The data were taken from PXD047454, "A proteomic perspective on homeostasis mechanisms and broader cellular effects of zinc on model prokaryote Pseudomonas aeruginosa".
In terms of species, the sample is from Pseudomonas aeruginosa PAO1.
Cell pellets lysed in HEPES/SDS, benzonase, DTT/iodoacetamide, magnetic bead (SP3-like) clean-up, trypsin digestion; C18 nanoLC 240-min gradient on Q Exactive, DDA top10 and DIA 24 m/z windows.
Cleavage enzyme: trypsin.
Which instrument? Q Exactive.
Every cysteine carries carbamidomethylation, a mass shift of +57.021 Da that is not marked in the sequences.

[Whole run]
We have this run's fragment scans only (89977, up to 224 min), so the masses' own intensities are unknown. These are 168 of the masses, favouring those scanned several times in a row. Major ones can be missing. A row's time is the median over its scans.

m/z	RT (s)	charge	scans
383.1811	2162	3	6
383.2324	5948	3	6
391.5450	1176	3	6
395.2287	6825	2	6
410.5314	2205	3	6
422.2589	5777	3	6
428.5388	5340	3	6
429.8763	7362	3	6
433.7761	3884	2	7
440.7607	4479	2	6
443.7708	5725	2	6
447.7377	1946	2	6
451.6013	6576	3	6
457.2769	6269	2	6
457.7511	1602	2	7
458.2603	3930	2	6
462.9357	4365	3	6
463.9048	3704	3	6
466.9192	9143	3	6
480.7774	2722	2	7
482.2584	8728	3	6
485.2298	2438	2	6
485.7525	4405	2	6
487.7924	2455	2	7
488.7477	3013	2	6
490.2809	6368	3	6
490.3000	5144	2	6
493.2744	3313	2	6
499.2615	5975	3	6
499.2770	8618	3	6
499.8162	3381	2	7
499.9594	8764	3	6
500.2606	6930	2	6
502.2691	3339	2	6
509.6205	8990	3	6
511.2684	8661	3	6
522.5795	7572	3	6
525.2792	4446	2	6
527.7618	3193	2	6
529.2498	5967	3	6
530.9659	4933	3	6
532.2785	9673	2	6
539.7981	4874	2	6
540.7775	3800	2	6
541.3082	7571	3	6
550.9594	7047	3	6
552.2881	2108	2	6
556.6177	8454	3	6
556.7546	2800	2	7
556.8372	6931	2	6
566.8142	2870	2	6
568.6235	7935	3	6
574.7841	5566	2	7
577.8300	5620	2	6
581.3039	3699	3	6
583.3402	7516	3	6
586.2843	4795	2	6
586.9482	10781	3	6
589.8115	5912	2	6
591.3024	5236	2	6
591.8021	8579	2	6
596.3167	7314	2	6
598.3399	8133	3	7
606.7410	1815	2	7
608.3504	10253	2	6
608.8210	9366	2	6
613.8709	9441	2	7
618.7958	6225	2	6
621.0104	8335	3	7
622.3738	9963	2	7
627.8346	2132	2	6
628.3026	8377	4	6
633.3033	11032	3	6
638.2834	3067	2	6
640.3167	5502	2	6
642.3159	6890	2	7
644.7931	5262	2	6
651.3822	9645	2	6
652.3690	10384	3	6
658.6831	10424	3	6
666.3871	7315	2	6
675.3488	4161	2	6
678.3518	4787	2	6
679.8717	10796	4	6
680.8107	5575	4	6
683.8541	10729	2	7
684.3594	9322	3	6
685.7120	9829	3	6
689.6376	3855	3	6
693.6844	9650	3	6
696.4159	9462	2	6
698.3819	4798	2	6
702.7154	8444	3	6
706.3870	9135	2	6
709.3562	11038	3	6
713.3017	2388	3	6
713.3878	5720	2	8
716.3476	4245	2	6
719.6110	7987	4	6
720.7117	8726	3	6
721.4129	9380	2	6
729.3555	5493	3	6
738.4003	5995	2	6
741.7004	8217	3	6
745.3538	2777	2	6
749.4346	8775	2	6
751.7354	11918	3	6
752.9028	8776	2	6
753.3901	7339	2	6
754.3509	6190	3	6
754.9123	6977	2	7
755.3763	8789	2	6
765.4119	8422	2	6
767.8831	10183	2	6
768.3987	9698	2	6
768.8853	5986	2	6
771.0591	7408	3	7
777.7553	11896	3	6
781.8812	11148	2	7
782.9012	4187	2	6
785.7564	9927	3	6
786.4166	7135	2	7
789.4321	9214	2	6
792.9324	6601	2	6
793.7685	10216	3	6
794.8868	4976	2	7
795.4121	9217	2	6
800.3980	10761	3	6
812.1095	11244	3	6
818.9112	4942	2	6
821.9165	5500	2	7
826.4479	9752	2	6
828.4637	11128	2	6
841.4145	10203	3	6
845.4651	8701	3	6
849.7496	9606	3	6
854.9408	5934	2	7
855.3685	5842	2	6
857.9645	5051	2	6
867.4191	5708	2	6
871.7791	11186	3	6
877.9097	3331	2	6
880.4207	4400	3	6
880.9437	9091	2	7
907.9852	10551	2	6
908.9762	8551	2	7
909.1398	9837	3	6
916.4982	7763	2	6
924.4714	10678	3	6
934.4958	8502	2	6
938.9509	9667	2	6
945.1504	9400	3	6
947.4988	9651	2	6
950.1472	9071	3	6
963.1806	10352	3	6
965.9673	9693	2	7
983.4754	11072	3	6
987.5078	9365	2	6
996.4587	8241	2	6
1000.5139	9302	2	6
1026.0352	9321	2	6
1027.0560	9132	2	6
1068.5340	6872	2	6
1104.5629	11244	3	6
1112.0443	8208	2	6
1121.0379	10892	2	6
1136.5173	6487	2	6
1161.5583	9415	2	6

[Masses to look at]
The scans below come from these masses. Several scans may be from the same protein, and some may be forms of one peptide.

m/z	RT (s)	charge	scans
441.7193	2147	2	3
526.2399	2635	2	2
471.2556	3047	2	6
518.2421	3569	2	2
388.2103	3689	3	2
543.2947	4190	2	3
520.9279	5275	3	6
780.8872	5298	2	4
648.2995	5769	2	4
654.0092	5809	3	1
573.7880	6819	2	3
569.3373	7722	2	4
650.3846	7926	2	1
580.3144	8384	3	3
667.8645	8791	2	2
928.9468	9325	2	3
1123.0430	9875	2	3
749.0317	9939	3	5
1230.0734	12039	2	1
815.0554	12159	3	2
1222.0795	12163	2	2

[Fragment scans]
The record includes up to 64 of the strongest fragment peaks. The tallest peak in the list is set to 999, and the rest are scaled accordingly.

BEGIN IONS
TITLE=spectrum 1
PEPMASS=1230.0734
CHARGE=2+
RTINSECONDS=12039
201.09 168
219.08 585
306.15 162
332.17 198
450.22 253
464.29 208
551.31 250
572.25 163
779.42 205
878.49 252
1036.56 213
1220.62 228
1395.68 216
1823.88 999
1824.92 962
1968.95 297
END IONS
Match: AM(+15.99)ICGSPSMLEETSAVLDSFGLK (90%)
From: Ferredoxin--NADP reductase (fpr, Q9HYK7)
What each peak is: {"219.08": "b(2)", "332.17": "b(3)", "464.29": "y(4)", "551.31": "y(5)", "572.25": "b(6)-CH4SO", "779.42": "y(7)", "878.49": "y(8)", "1036.56": "y(10)", "1395.68": "y(13)", "1823.88": "y(17)"}

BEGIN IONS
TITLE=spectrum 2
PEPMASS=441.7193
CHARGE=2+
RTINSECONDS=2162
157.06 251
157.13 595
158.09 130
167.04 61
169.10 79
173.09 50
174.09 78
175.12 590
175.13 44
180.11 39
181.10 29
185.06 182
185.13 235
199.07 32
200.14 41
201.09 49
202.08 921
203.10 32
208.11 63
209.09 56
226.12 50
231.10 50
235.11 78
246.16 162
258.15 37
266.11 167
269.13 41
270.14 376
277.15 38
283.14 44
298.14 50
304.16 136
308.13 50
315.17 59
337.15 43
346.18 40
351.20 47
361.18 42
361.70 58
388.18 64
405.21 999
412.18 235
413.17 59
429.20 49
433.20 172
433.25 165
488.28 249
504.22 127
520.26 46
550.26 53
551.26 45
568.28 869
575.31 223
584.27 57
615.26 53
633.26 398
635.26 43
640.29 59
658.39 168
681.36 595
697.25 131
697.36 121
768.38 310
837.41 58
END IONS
Match: SNLYTER (99%)
From: Ferredoxin--NADP reductase (fpr, Q9HYK7)
What each peak is: {"158.09": "y(1)-NH3", "174.09": "a(2)", "175.12": "y(1)", "185.06": "b(2)-NH3", "202.08": "b(2)", "203.10": "int(TE-CO)", "231.10": "int(TE)", "277.15": "int(LY)", "298.14": "b(3)-NH3", "304.16": "y(2)", "315.17": "b(3)", "388.18": "y(3)-NH3", "405.21": "y(3)", "433.20": "precursor-NH3++", "550.26": "y(4)-H2O", "568.28": "y(4)", "681.36": "y(5)"}

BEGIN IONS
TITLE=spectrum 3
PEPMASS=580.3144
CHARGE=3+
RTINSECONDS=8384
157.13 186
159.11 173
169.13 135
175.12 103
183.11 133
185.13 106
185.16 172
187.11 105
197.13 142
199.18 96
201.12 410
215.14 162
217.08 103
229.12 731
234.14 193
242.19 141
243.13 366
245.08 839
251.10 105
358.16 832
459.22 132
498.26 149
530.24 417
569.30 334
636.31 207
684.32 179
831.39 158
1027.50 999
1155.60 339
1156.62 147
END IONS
Match: IDELIKPVFDAYTSK (99%)
From: Probable binding protein component of ABC iron transporter PA5217 (PA5217, Q9HTX3)
What each peak is: {"169.13": "int(PV-CO)", "197.13": "int(PV)", "201.12": "a(2)", "215.14": "int(EL-CO)", "217.08": "int(DE-CO)", "229.12": "b(2)", "234.14": "y(2)", "242.19": "int(IK)", "243.13": "int(EL)", "245.08": "int(DE)", "358.16": "b(3)", "459.22": "int(PVFD)", "684.32": "y(6)", "831.39": "y(7)", "1027.50": "y(9)", "1155.60": "y(10)"}

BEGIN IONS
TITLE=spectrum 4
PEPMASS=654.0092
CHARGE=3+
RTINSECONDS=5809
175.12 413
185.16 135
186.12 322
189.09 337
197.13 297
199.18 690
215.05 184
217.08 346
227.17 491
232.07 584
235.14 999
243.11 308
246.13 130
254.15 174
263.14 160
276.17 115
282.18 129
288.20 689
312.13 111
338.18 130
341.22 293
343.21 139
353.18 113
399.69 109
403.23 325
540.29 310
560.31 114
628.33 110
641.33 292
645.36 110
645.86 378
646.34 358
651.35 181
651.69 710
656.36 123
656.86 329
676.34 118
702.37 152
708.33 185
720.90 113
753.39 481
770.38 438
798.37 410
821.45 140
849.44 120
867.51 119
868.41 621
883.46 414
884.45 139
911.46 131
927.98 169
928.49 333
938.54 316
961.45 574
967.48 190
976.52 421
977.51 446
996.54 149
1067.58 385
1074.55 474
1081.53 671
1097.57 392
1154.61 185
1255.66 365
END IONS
Match: VYNQSLTGTLIETHGAQK (99%)
From: Probable binding protein component of ABC iron transporter PA5217 (PA5217, Q9HTX3)
What each peak is: {"235.14": "a(2)", "263.14": "b(2)", "403.23": "y(4)", "540.29": "y(5)", "628.33": "y(12)++", "641.33": "y(6)", "770.38": "y(7)", "849.44": "y(16)++", "883.46": "y(8)", "996.54": "y(9)", "1154.61": "y(11)", "1255.66": "y(12)"}
Apparently also in the isolation window: LLNVDNTVTYR [z=2] - y(1) 175.12, b(2) 227.17, y(2) 338.18, b(3) 341.22, y(6) 753.39, y(7) 868.41, y(8) 967.48

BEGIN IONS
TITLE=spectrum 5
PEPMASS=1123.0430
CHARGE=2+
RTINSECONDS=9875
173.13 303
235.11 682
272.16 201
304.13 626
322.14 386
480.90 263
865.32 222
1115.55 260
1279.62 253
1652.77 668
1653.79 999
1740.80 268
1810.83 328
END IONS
Match: AYSIASPNYEEHLEFFSIK (60%)
From: Ferredoxin--NADP reductase (fpr, Q9HYK7), if the peptide is right
What each peak is: {"235.11": "b(2)", "272.16": "int(SIA)", "304.13": "b(3)-H2O", "322.14": "b(3)", "1652.77": "y(13)", "1653.79": "y(13) isotope", "1810.83": "y(15)"}

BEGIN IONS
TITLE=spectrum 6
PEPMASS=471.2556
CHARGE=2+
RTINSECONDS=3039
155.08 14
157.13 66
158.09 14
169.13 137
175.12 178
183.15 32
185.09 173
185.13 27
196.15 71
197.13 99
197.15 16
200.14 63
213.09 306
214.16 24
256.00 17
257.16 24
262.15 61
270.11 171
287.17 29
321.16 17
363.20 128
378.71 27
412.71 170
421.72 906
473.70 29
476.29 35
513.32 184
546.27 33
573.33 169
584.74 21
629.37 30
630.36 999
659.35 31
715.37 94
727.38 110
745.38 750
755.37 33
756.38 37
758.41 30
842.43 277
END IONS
Match: VPDGPLTSR (99%)
From: Ferredoxin--NADP reductase (fpr, Q9HYK7)
What each peak is: {"155.08": "int(GP)", "158.09": "y(1)-NH3", "169.13": "a(2)", "175.12": "y(1)", "185.09": "int(PD-CO)", "197.13": "b(2)", "213.09": "int(PD)", "262.15": "y(2)", "270.11": "int(PDG)", "287.17": "y(5)++", "363.20": "y(3)", "412.71": "y(8)-H2O++", "421.72": "y(8)++", "476.29": "y(4)", "573.33": "y(5)", "630.36": "y(6)", "727.38": "y(7)-H2O", "745.38": "y(7)", "842.43": "y(8)"}

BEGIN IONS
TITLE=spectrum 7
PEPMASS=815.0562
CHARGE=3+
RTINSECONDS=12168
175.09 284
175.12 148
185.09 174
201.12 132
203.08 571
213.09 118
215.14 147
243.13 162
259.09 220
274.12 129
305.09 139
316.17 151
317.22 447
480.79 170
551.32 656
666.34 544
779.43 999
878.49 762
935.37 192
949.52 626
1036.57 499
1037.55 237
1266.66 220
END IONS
Relative to scan 1, this peptide measures about 15.99 Da lighter. Recurring here: that scan's y(5), y(7), y(8) and y(10).
Match: AMICGSPSMLEETSAVLDSFGLK (99%)
From: Ferredoxin--NADP reductase (fpr, Q9HYK7)
What each peak is: {"175.09": "a(2)", "185.09": "int(SP)", "203.08": "b(2)", "215.14": "int(LE-CO)", "243.13": "int(LE)", "259.09": "int(EE)", "274.12": "int(IC)", "305.09": "int(CGS)", "316.17": "b(3)", "317.22": "y(3)", "551.32": "y(5)", "666.34": "y(6)", "779.43": "y(7)", "878.49": "y(8)", "935.37": "b(9)", "949.52": "y(9)", "1036.57": "y(10)", "1266.66": "y(12)"}

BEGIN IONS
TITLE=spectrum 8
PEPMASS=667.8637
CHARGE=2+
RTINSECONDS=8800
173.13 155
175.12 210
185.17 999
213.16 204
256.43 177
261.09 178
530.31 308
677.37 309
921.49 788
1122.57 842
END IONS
Match: LVNSPFFGLANR (90%)
From: HDOD domain-containing protein (PA0356, Q9I6D7)
What each peak is: {"175.12": "y(1)", "185.17": "a(2)", "213.16": "b(2)", "530.31": "y(5)", "677.37": "y(6)", "921.49": "y(8)", "1122.57": "y(10)"}

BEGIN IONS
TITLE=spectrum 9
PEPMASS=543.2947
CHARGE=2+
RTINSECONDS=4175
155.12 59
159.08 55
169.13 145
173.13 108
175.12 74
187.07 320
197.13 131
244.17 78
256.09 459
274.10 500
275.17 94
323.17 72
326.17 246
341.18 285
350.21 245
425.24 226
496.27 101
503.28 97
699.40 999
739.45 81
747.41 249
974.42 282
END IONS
Match: ADSIPVEVAGK (99%)
From: Probable binding protein component of ABC iron transporter PA5217 (PA5217, Q9HTX3)
What each peak is: {"159.08": "a(2)", "169.13": "int(PV-CO)", "187.07": "b(2)", "197.13": "int(PV)", "256.09": "b(3)-H2O", "274.10": "b(3)", "275.17": "y(3)", "326.17": "int(PVE)", "350.21": "y(7)++", "425.24": "int(PVEV)", "496.27": "int(PVEVA)", "503.28": "y(5)", "699.40": "y(7)"}

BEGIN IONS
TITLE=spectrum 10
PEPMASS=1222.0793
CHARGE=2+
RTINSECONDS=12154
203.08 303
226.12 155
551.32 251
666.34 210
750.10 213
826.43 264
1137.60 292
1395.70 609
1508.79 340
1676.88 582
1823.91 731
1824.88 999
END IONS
The same neutral mass as scan 7, in a different charge state and at about the same time. Recurring here: that scan's b(2), y(5) and y(6).
Match: AMICGSPSMLEETSAVLDSFGLK (90%)
From: Ferredoxin--NADP reductase (fpr, Q9HYK7)
What each peak is: {"203.08": "b(2)", "551.32": "y(5)", "666.34": "y(6)", "1395.70": "y(13)", "1508.79": "y(14)", "1823.91": "y(17)"}

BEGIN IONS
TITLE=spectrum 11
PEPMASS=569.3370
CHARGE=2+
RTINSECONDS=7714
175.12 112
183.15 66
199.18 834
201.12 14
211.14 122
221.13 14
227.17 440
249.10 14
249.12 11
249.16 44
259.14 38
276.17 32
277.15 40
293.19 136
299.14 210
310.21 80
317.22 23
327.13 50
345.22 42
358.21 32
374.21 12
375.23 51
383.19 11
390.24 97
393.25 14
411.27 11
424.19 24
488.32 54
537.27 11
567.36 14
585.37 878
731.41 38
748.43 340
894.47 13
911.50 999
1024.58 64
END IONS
Match: LIYYPLVTR (99%)
From: Ferredoxin--NADP reductase (fpr, Q9HYK7)
What each peak is: {"175.12": "y(1)", "183.15": "int(PL-CO)", "199.18": "a(2)", "201.12": "int(VT)", "211.14": "int(PL)", "227.17": "b(2)", "249.16": "int(IY-CO)", "259.14": "y(2)-NH3", "276.17": "y(2)", "277.15": "int(IY)", "293.19": "y(5)++", "299.14": "int(YY-CO)", "310.21": "int(PLV)", "327.13": "int(YY)", "358.21": "y(3)-NH3", "374.21": "int(YPL)", "375.23": "y(3)", "390.24": "b(3)", "424.19": "int(YYP)", "488.32": "y(4)", "537.27": "int(IYYP)", "567.36": "y(5)-H2O", "585.37": "y(5)", "731.41": "y(6)-NH3", "748.43": "y(6)", "894.47": "y(7)-NH3", "911.50": "y(7)", "1024.58": "y(8)"}

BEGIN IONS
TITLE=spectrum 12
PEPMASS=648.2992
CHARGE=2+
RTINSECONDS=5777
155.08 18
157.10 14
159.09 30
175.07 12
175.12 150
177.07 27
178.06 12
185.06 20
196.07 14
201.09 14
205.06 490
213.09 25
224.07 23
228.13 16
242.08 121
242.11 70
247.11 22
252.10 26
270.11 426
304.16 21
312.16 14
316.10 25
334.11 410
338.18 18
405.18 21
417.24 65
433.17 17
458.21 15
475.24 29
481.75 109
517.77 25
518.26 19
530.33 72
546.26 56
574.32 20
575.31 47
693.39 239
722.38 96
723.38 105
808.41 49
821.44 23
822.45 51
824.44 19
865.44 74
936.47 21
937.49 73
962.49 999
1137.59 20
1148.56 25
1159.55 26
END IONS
Match: M(+15.99)GEPGDYLIER (99%)
From: Ferredoxin--NADP reductase (fpr, Q9HYK7)
What each peak is: {"155.08": "int(PG)", "175.12": "y(1)", "177.07": "a(2)", "205.06": "b(2)", "270.11": "b(3)-CH4SO", "304.16": "y(2)", "316.10": "b(3)-H2O", "334.11": "b(3)", "417.24": "y(3)", "433.17": "int(PGDY)", "481.75": "y(8)++", "530.33": "y(4)", "546.26": "y(9)++", "693.39": "y(5)", "808.41": "y(6)", "865.44": "y(7)", "962.49": "y(8)", "1148.56": "y(10)"}

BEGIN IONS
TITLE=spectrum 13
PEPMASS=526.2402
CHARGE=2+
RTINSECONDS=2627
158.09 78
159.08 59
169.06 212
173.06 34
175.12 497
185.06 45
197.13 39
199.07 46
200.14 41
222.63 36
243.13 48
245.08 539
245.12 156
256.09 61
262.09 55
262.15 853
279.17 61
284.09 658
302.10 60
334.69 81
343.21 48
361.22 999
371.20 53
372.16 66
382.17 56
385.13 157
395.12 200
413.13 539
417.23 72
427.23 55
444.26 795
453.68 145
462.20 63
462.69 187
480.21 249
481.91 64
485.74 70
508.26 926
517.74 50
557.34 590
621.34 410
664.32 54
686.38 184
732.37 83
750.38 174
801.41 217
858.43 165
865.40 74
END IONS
Match: EGDELM(+15.99)VSR (99%)
From: Ferredoxin--NADP reductase (fpr, Q9HYK7)
What each peak is: {"158.09": "y(1)-NH3", "159.08": "a(2)", "169.06": "b(2)-H2O", "173.06": "int(GD)", "175.12": "y(1)", "243.13": "int(EL)", "245.08": "int(DE)", "245.12": "y(2)-NH3", "262.15": "y(2)", "284.09": "b(3)-H2O", "302.10": "b(3)", "343.21": "y(3)-H2O", "361.22": "y(3)", "413.13": "b(4)-H2O", "444.26": "y(4)-CH4SO", "508.26": "y(4)", "557.34": "y(5)-CH4SO", "621.34": "y(5)", "686.38": "y(6)-CH4SO", "732.37": "y(6)-H2O", "750.38": "y(6)", "801.41": "y(7)-CH4SO", "858.43": "y(8)-CH4SO", "865.40": "y(7)"}

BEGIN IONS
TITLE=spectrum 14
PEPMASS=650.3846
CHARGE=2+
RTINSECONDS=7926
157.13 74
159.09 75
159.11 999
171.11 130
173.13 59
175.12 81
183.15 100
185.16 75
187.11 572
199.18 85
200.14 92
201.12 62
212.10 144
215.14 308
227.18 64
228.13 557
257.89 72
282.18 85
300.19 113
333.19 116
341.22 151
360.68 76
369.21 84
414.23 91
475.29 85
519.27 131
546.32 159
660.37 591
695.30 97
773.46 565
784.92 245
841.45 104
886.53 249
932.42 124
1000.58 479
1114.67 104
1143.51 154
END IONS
Match: SVINLINAQSIK (99%)
From: HDOD domain-containing protein (PA0356, Q9I6D7)
What each peak is: {"159.11": "a(2)", "173.13": "int(SI-CO)", "187.11": "b(2)", "199.18": "int(LI-CO)", "200.14": "int(IN-CO)", "201.12": "int(SI)", "227.18": "int(LI)", "228.13": "int(IN)", "282.18": "b(3)-H2O", "300.19": "b(3)", "341.22": "int(INL)", "414.23": "b(4)", "475.29": "y(4)", "546.32": "y(5)", "660.37": "y(6)", "773.46": "y(7)", "886.53": "y(8)", "1000.58": "y(9)"}

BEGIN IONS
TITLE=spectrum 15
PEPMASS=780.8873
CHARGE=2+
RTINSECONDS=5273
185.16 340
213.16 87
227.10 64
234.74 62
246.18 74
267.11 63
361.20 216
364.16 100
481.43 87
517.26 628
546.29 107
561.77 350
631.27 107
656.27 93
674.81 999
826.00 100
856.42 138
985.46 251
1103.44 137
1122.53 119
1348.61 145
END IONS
Match: VLPEHEYFGDQVK (99%)
From: Ferredoxin--NADP reductase (fpr, Q9HYK7)
What each peak is: {"185.16": "a(2)", "213.16": "b(2)", "227.10": "int(PE)", "246.18": "y(2)", "267.11": "int(EH)", "364.16": "int(PEH)", "546.29": "y(5)", "561.77": "y(9)++", "656.27": "int(PEHEY)", "674.81": "y(11)++", "856.42": "y(7)", "985.46": "y(8)", "1348.61": "y(11)"}

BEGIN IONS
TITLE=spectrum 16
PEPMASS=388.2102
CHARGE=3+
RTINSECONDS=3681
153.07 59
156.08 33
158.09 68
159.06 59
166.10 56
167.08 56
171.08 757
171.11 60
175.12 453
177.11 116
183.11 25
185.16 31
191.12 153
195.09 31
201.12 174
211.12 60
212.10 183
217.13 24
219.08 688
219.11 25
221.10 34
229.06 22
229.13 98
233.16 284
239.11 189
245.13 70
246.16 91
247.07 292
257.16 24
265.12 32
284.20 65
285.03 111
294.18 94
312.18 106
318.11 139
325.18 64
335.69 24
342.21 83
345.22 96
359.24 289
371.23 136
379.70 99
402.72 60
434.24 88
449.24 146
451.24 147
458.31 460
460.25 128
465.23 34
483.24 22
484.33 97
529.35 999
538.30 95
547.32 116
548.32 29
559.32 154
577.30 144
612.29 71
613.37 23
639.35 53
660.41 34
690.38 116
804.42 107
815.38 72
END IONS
Match: no confident match

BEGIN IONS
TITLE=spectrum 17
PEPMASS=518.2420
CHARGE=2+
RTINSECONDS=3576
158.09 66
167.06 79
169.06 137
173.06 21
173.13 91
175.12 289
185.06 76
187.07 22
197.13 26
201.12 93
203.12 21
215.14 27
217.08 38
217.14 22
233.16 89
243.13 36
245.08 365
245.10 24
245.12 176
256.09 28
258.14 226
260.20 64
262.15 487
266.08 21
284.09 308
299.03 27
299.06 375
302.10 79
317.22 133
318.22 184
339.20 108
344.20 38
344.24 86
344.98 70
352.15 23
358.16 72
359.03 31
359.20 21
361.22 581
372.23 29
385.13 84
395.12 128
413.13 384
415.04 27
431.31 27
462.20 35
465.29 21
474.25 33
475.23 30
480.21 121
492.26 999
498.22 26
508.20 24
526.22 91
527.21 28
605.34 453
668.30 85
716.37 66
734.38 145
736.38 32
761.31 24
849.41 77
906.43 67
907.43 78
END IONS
Relative to scan 13, this peptide measures about 16.00 Da lighter. Shared peaks include that scan's b(3), y(1), y(2) and y(3). Shifted by that mass: scan 13's y(4) to 492.26, y(5) to 605.34, y(6) to 734.38, y(7) to 849.41.
Match: EGDELMVSR (99%)
From: Ferredoxin--NADP reductase (fpr, Q9HYK7)
What each peak is: {"158.09": "y(1)-NH3", "169.06": "b(2)-H2O", "173.06": "int(GD)", "175.12": "y(1)", "187.07": "b(2)", "215.14": "int(EL-CO)", "217.08": "int(DE-CO)", "243.13": "int(EL)", "245.08": "int(DE)", "245.12": "y(2)-NH3", "262.15": "y(2)", "284.09": "b(3)-H2O", "302.10": "b(3)", "344.20": "int(LMV)", "358.16": "int(DEL)", "361.22": "y(3)", "413.13": "b(4)-H2O", "474.25": "y(4)-H2O", "475.23": "y(4)-NH3", "492.26": "y(4)", "526.22": "b(5)-H2O", "605.34": "y(5)", "716.37": "y(6)-H2O", "734.38": "y(6)", "849.41": "y(7)", "906.43": "y(8)"}

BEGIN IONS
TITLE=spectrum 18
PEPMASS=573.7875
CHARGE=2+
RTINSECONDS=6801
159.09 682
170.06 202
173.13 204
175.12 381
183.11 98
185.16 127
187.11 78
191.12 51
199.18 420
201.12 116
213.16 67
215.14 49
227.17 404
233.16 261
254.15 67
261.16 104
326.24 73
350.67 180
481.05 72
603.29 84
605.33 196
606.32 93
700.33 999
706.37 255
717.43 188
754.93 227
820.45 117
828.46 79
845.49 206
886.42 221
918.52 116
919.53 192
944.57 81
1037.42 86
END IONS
Match: LFWPNQADR (98%)
From: Probable binding protein component of ABC iron transporter PA5217 (PA5217, Q9HTX3)
What each peak is: {"159.09": "immonium W", "175.12": "y(1)", "233.16": "a(2)", "261.16": "b(2)", "350.67": "y(6)++", "603.29": "y(5)", "700.33": "y(6)", "886.42": "y(7)"}

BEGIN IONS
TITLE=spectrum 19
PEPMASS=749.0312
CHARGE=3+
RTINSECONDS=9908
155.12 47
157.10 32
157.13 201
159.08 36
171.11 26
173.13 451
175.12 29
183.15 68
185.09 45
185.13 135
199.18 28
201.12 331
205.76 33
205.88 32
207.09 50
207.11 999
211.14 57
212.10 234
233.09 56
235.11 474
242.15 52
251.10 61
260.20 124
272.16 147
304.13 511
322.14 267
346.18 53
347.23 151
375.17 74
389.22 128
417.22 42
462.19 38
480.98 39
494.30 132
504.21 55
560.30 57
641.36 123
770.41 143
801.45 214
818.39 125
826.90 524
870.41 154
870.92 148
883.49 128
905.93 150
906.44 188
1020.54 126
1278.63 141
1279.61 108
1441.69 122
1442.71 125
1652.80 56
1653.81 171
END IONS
Match: AYSIASPNYEEHLEFFSIK (99%)
From: Ferredoxin--NADP reductase (fpr, Q9HYK7)
What each peak is: {"157.10": "int(SP-CO)", "157.13": "int(IA-CO)", "159.08": "int(AS)", "173.13": "int(SI-CO)", "185.09": "int(SP)", "185.13": "int(IA)", "201.12": "int(SI)", "207.11": "a(2)", "212.10": "int(PN)", "233.09": "int(YS-H2O)", "235.11": "b(2)", "251.10": "int(YS)", "260.20": "y(2)", "272.16": "int(SIA)", "304.13": "b(3)-H2O", "322.14": "b(3)", "347.23": "y(3)", "375.17": "int(PNY)", "417.22": "b(4)-H2O", "462.19": "int(SPNY)", "494.30": "y(4)", "641.36": "y(5)", "770.41": "y(6)", "818.39": "y(13)-NH3++", "826.90": "y(13)++", "870.41": "y(14)++", "883.49": "y(7)", "905.93": "y(15)++", "906.44": "y(15)++ isotope", "1020.54": "y(8)", "1278.63": "y(10)", "1441.69": "y(11)", "1652.80": "y(13)"}

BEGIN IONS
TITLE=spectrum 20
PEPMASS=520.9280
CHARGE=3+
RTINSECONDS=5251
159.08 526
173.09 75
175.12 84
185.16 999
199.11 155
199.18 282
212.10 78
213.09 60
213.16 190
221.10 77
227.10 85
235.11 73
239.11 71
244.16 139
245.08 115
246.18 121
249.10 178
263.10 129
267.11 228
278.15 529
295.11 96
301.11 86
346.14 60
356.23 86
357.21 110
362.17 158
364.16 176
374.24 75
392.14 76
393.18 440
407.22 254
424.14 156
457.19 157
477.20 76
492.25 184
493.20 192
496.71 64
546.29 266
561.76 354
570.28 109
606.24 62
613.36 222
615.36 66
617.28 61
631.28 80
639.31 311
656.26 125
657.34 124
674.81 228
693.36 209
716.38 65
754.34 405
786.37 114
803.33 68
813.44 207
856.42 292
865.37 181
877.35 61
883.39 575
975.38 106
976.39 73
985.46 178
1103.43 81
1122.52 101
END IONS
The same neutral mass as scan 15, in a different charge state and at about the same time. Shared peaks include scan 15's b(2), y(2), y(5), y(7), y(8), y(9)++ and y(11)++.
Match: VLPEHEYFGDQVK (99%)
From: Ferredoxin--NADP reductase (fpr, Q9HYK7)
What each peak is: {"185.16": "a(2)", "213.16": "b(2)", "246.18": "y(2)", "301.11": "int(GDQ)", "356.23": "y(3)-H2O", "357.21": "y(3)-NH3", "364.16": "int(PEH)", "374.24": "y(3)", "493.20": "int(PEHE)", "546.29": "y(5)", "561.76": "y(9)++", "617.28": "y(10)-H2O++", "656.26": "int(PEHEY)", "674.81": "y(11)++", "693.36": "y(6)", "803.33": "int(PEHEYF)", "856.42": "y(7)", "985.46": "y(8)", "1122.52": "y(9)"}

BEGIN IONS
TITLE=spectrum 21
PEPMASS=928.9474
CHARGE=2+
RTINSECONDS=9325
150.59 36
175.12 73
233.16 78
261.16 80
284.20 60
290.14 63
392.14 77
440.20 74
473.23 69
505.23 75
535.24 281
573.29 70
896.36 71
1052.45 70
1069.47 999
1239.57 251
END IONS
Match: LFEDIGLPPMNPQDDR (90%)
From: Ferredoxin--NADP reductase (fpr, Q9HYK7)
What each peak is: {"175.12": "y(1)", "233.16": "a(2)", "261.16": "b(2)", "284.20": "int(IGL)", "290.14": "y(2)", "392.14": "int(FED)", "505.23": "b(4)", "535.24": "y(9)++", "1052.45": "y(9)-NH3", "1069.47": "y(9)", "1239.57": "y(11)"}

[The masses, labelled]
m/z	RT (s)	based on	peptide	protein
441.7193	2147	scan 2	SNLYTER	fpr
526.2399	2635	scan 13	EGDELM(+15.99)VSR	fpr
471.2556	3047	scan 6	VPDGPLTSR	fpr
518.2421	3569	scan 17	EGDELMVSR	fpr
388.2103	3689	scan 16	unknown	-
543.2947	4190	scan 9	ADSIPVEVAGK	PA5217
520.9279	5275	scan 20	VLPEHEYFGDQVK	fpr
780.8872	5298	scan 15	VLPEHEYFGDQVK	fpr
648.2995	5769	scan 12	M(+15.99)GEPGDYLIER	fpr
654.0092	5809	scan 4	VYNQSLTGTLIETHGAQK	PA5217
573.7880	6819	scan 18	LFWPNQADR	PA5217
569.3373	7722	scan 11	LIYYPLVTR	fpr
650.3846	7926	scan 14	SVINLINAQSIK	HDOD domain-containing protein (Q9I6D7)
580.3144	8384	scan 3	IDELIKPVFDAYTSK	PA5217
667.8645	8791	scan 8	LVNSPFFGLANR	HDOD domain-containing protein (Q9I6D7)
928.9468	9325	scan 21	LFEDIGLPPMNPQDDR	fpr
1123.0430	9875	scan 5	AYSIASPNYEEHLEFFSIK (uncertain)	fpr, if the peptide is right
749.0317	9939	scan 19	AYSIASPNYEEHLEFFSIK	fpr
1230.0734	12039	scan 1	AM(+15.99)ICGSPSMLEETSAVLDSFGLK	fpr
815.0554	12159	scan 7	AMICGSPSMLEETSAVLDSFGLK	fpr
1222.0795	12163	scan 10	AMICGSPSMLEETSAVLDSFGLK	fpr

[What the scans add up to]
- Scans 1, 2, 6, 7, 10, 11, 12, 13, 15, 17, 19, 20 and 21: 9 peptides of Ferredoxin--NADP reductase (fpr, Q9HYK7). These scans cover residues 2-8, 52-79, 85-93, 159-171, 174-182, 200-238 and 243-253 of its 258 residues. Scan 5 may belong here too.
- Scans 3, 4, 9 and 18: 4 peptides of Probable binding protein component of ABC iron transporter PA5217 (PA5217, Q9HTX3). These scans cover residues 32-46, 162-179, 235-243 and 307-317 of its 332 residues.
- Scans 8 and 14: 2 peptides of HDOD domain-containing protein (PA0356, Q9I6D7). These scans cover residues 42-53 and 68-79 of its 274 residues.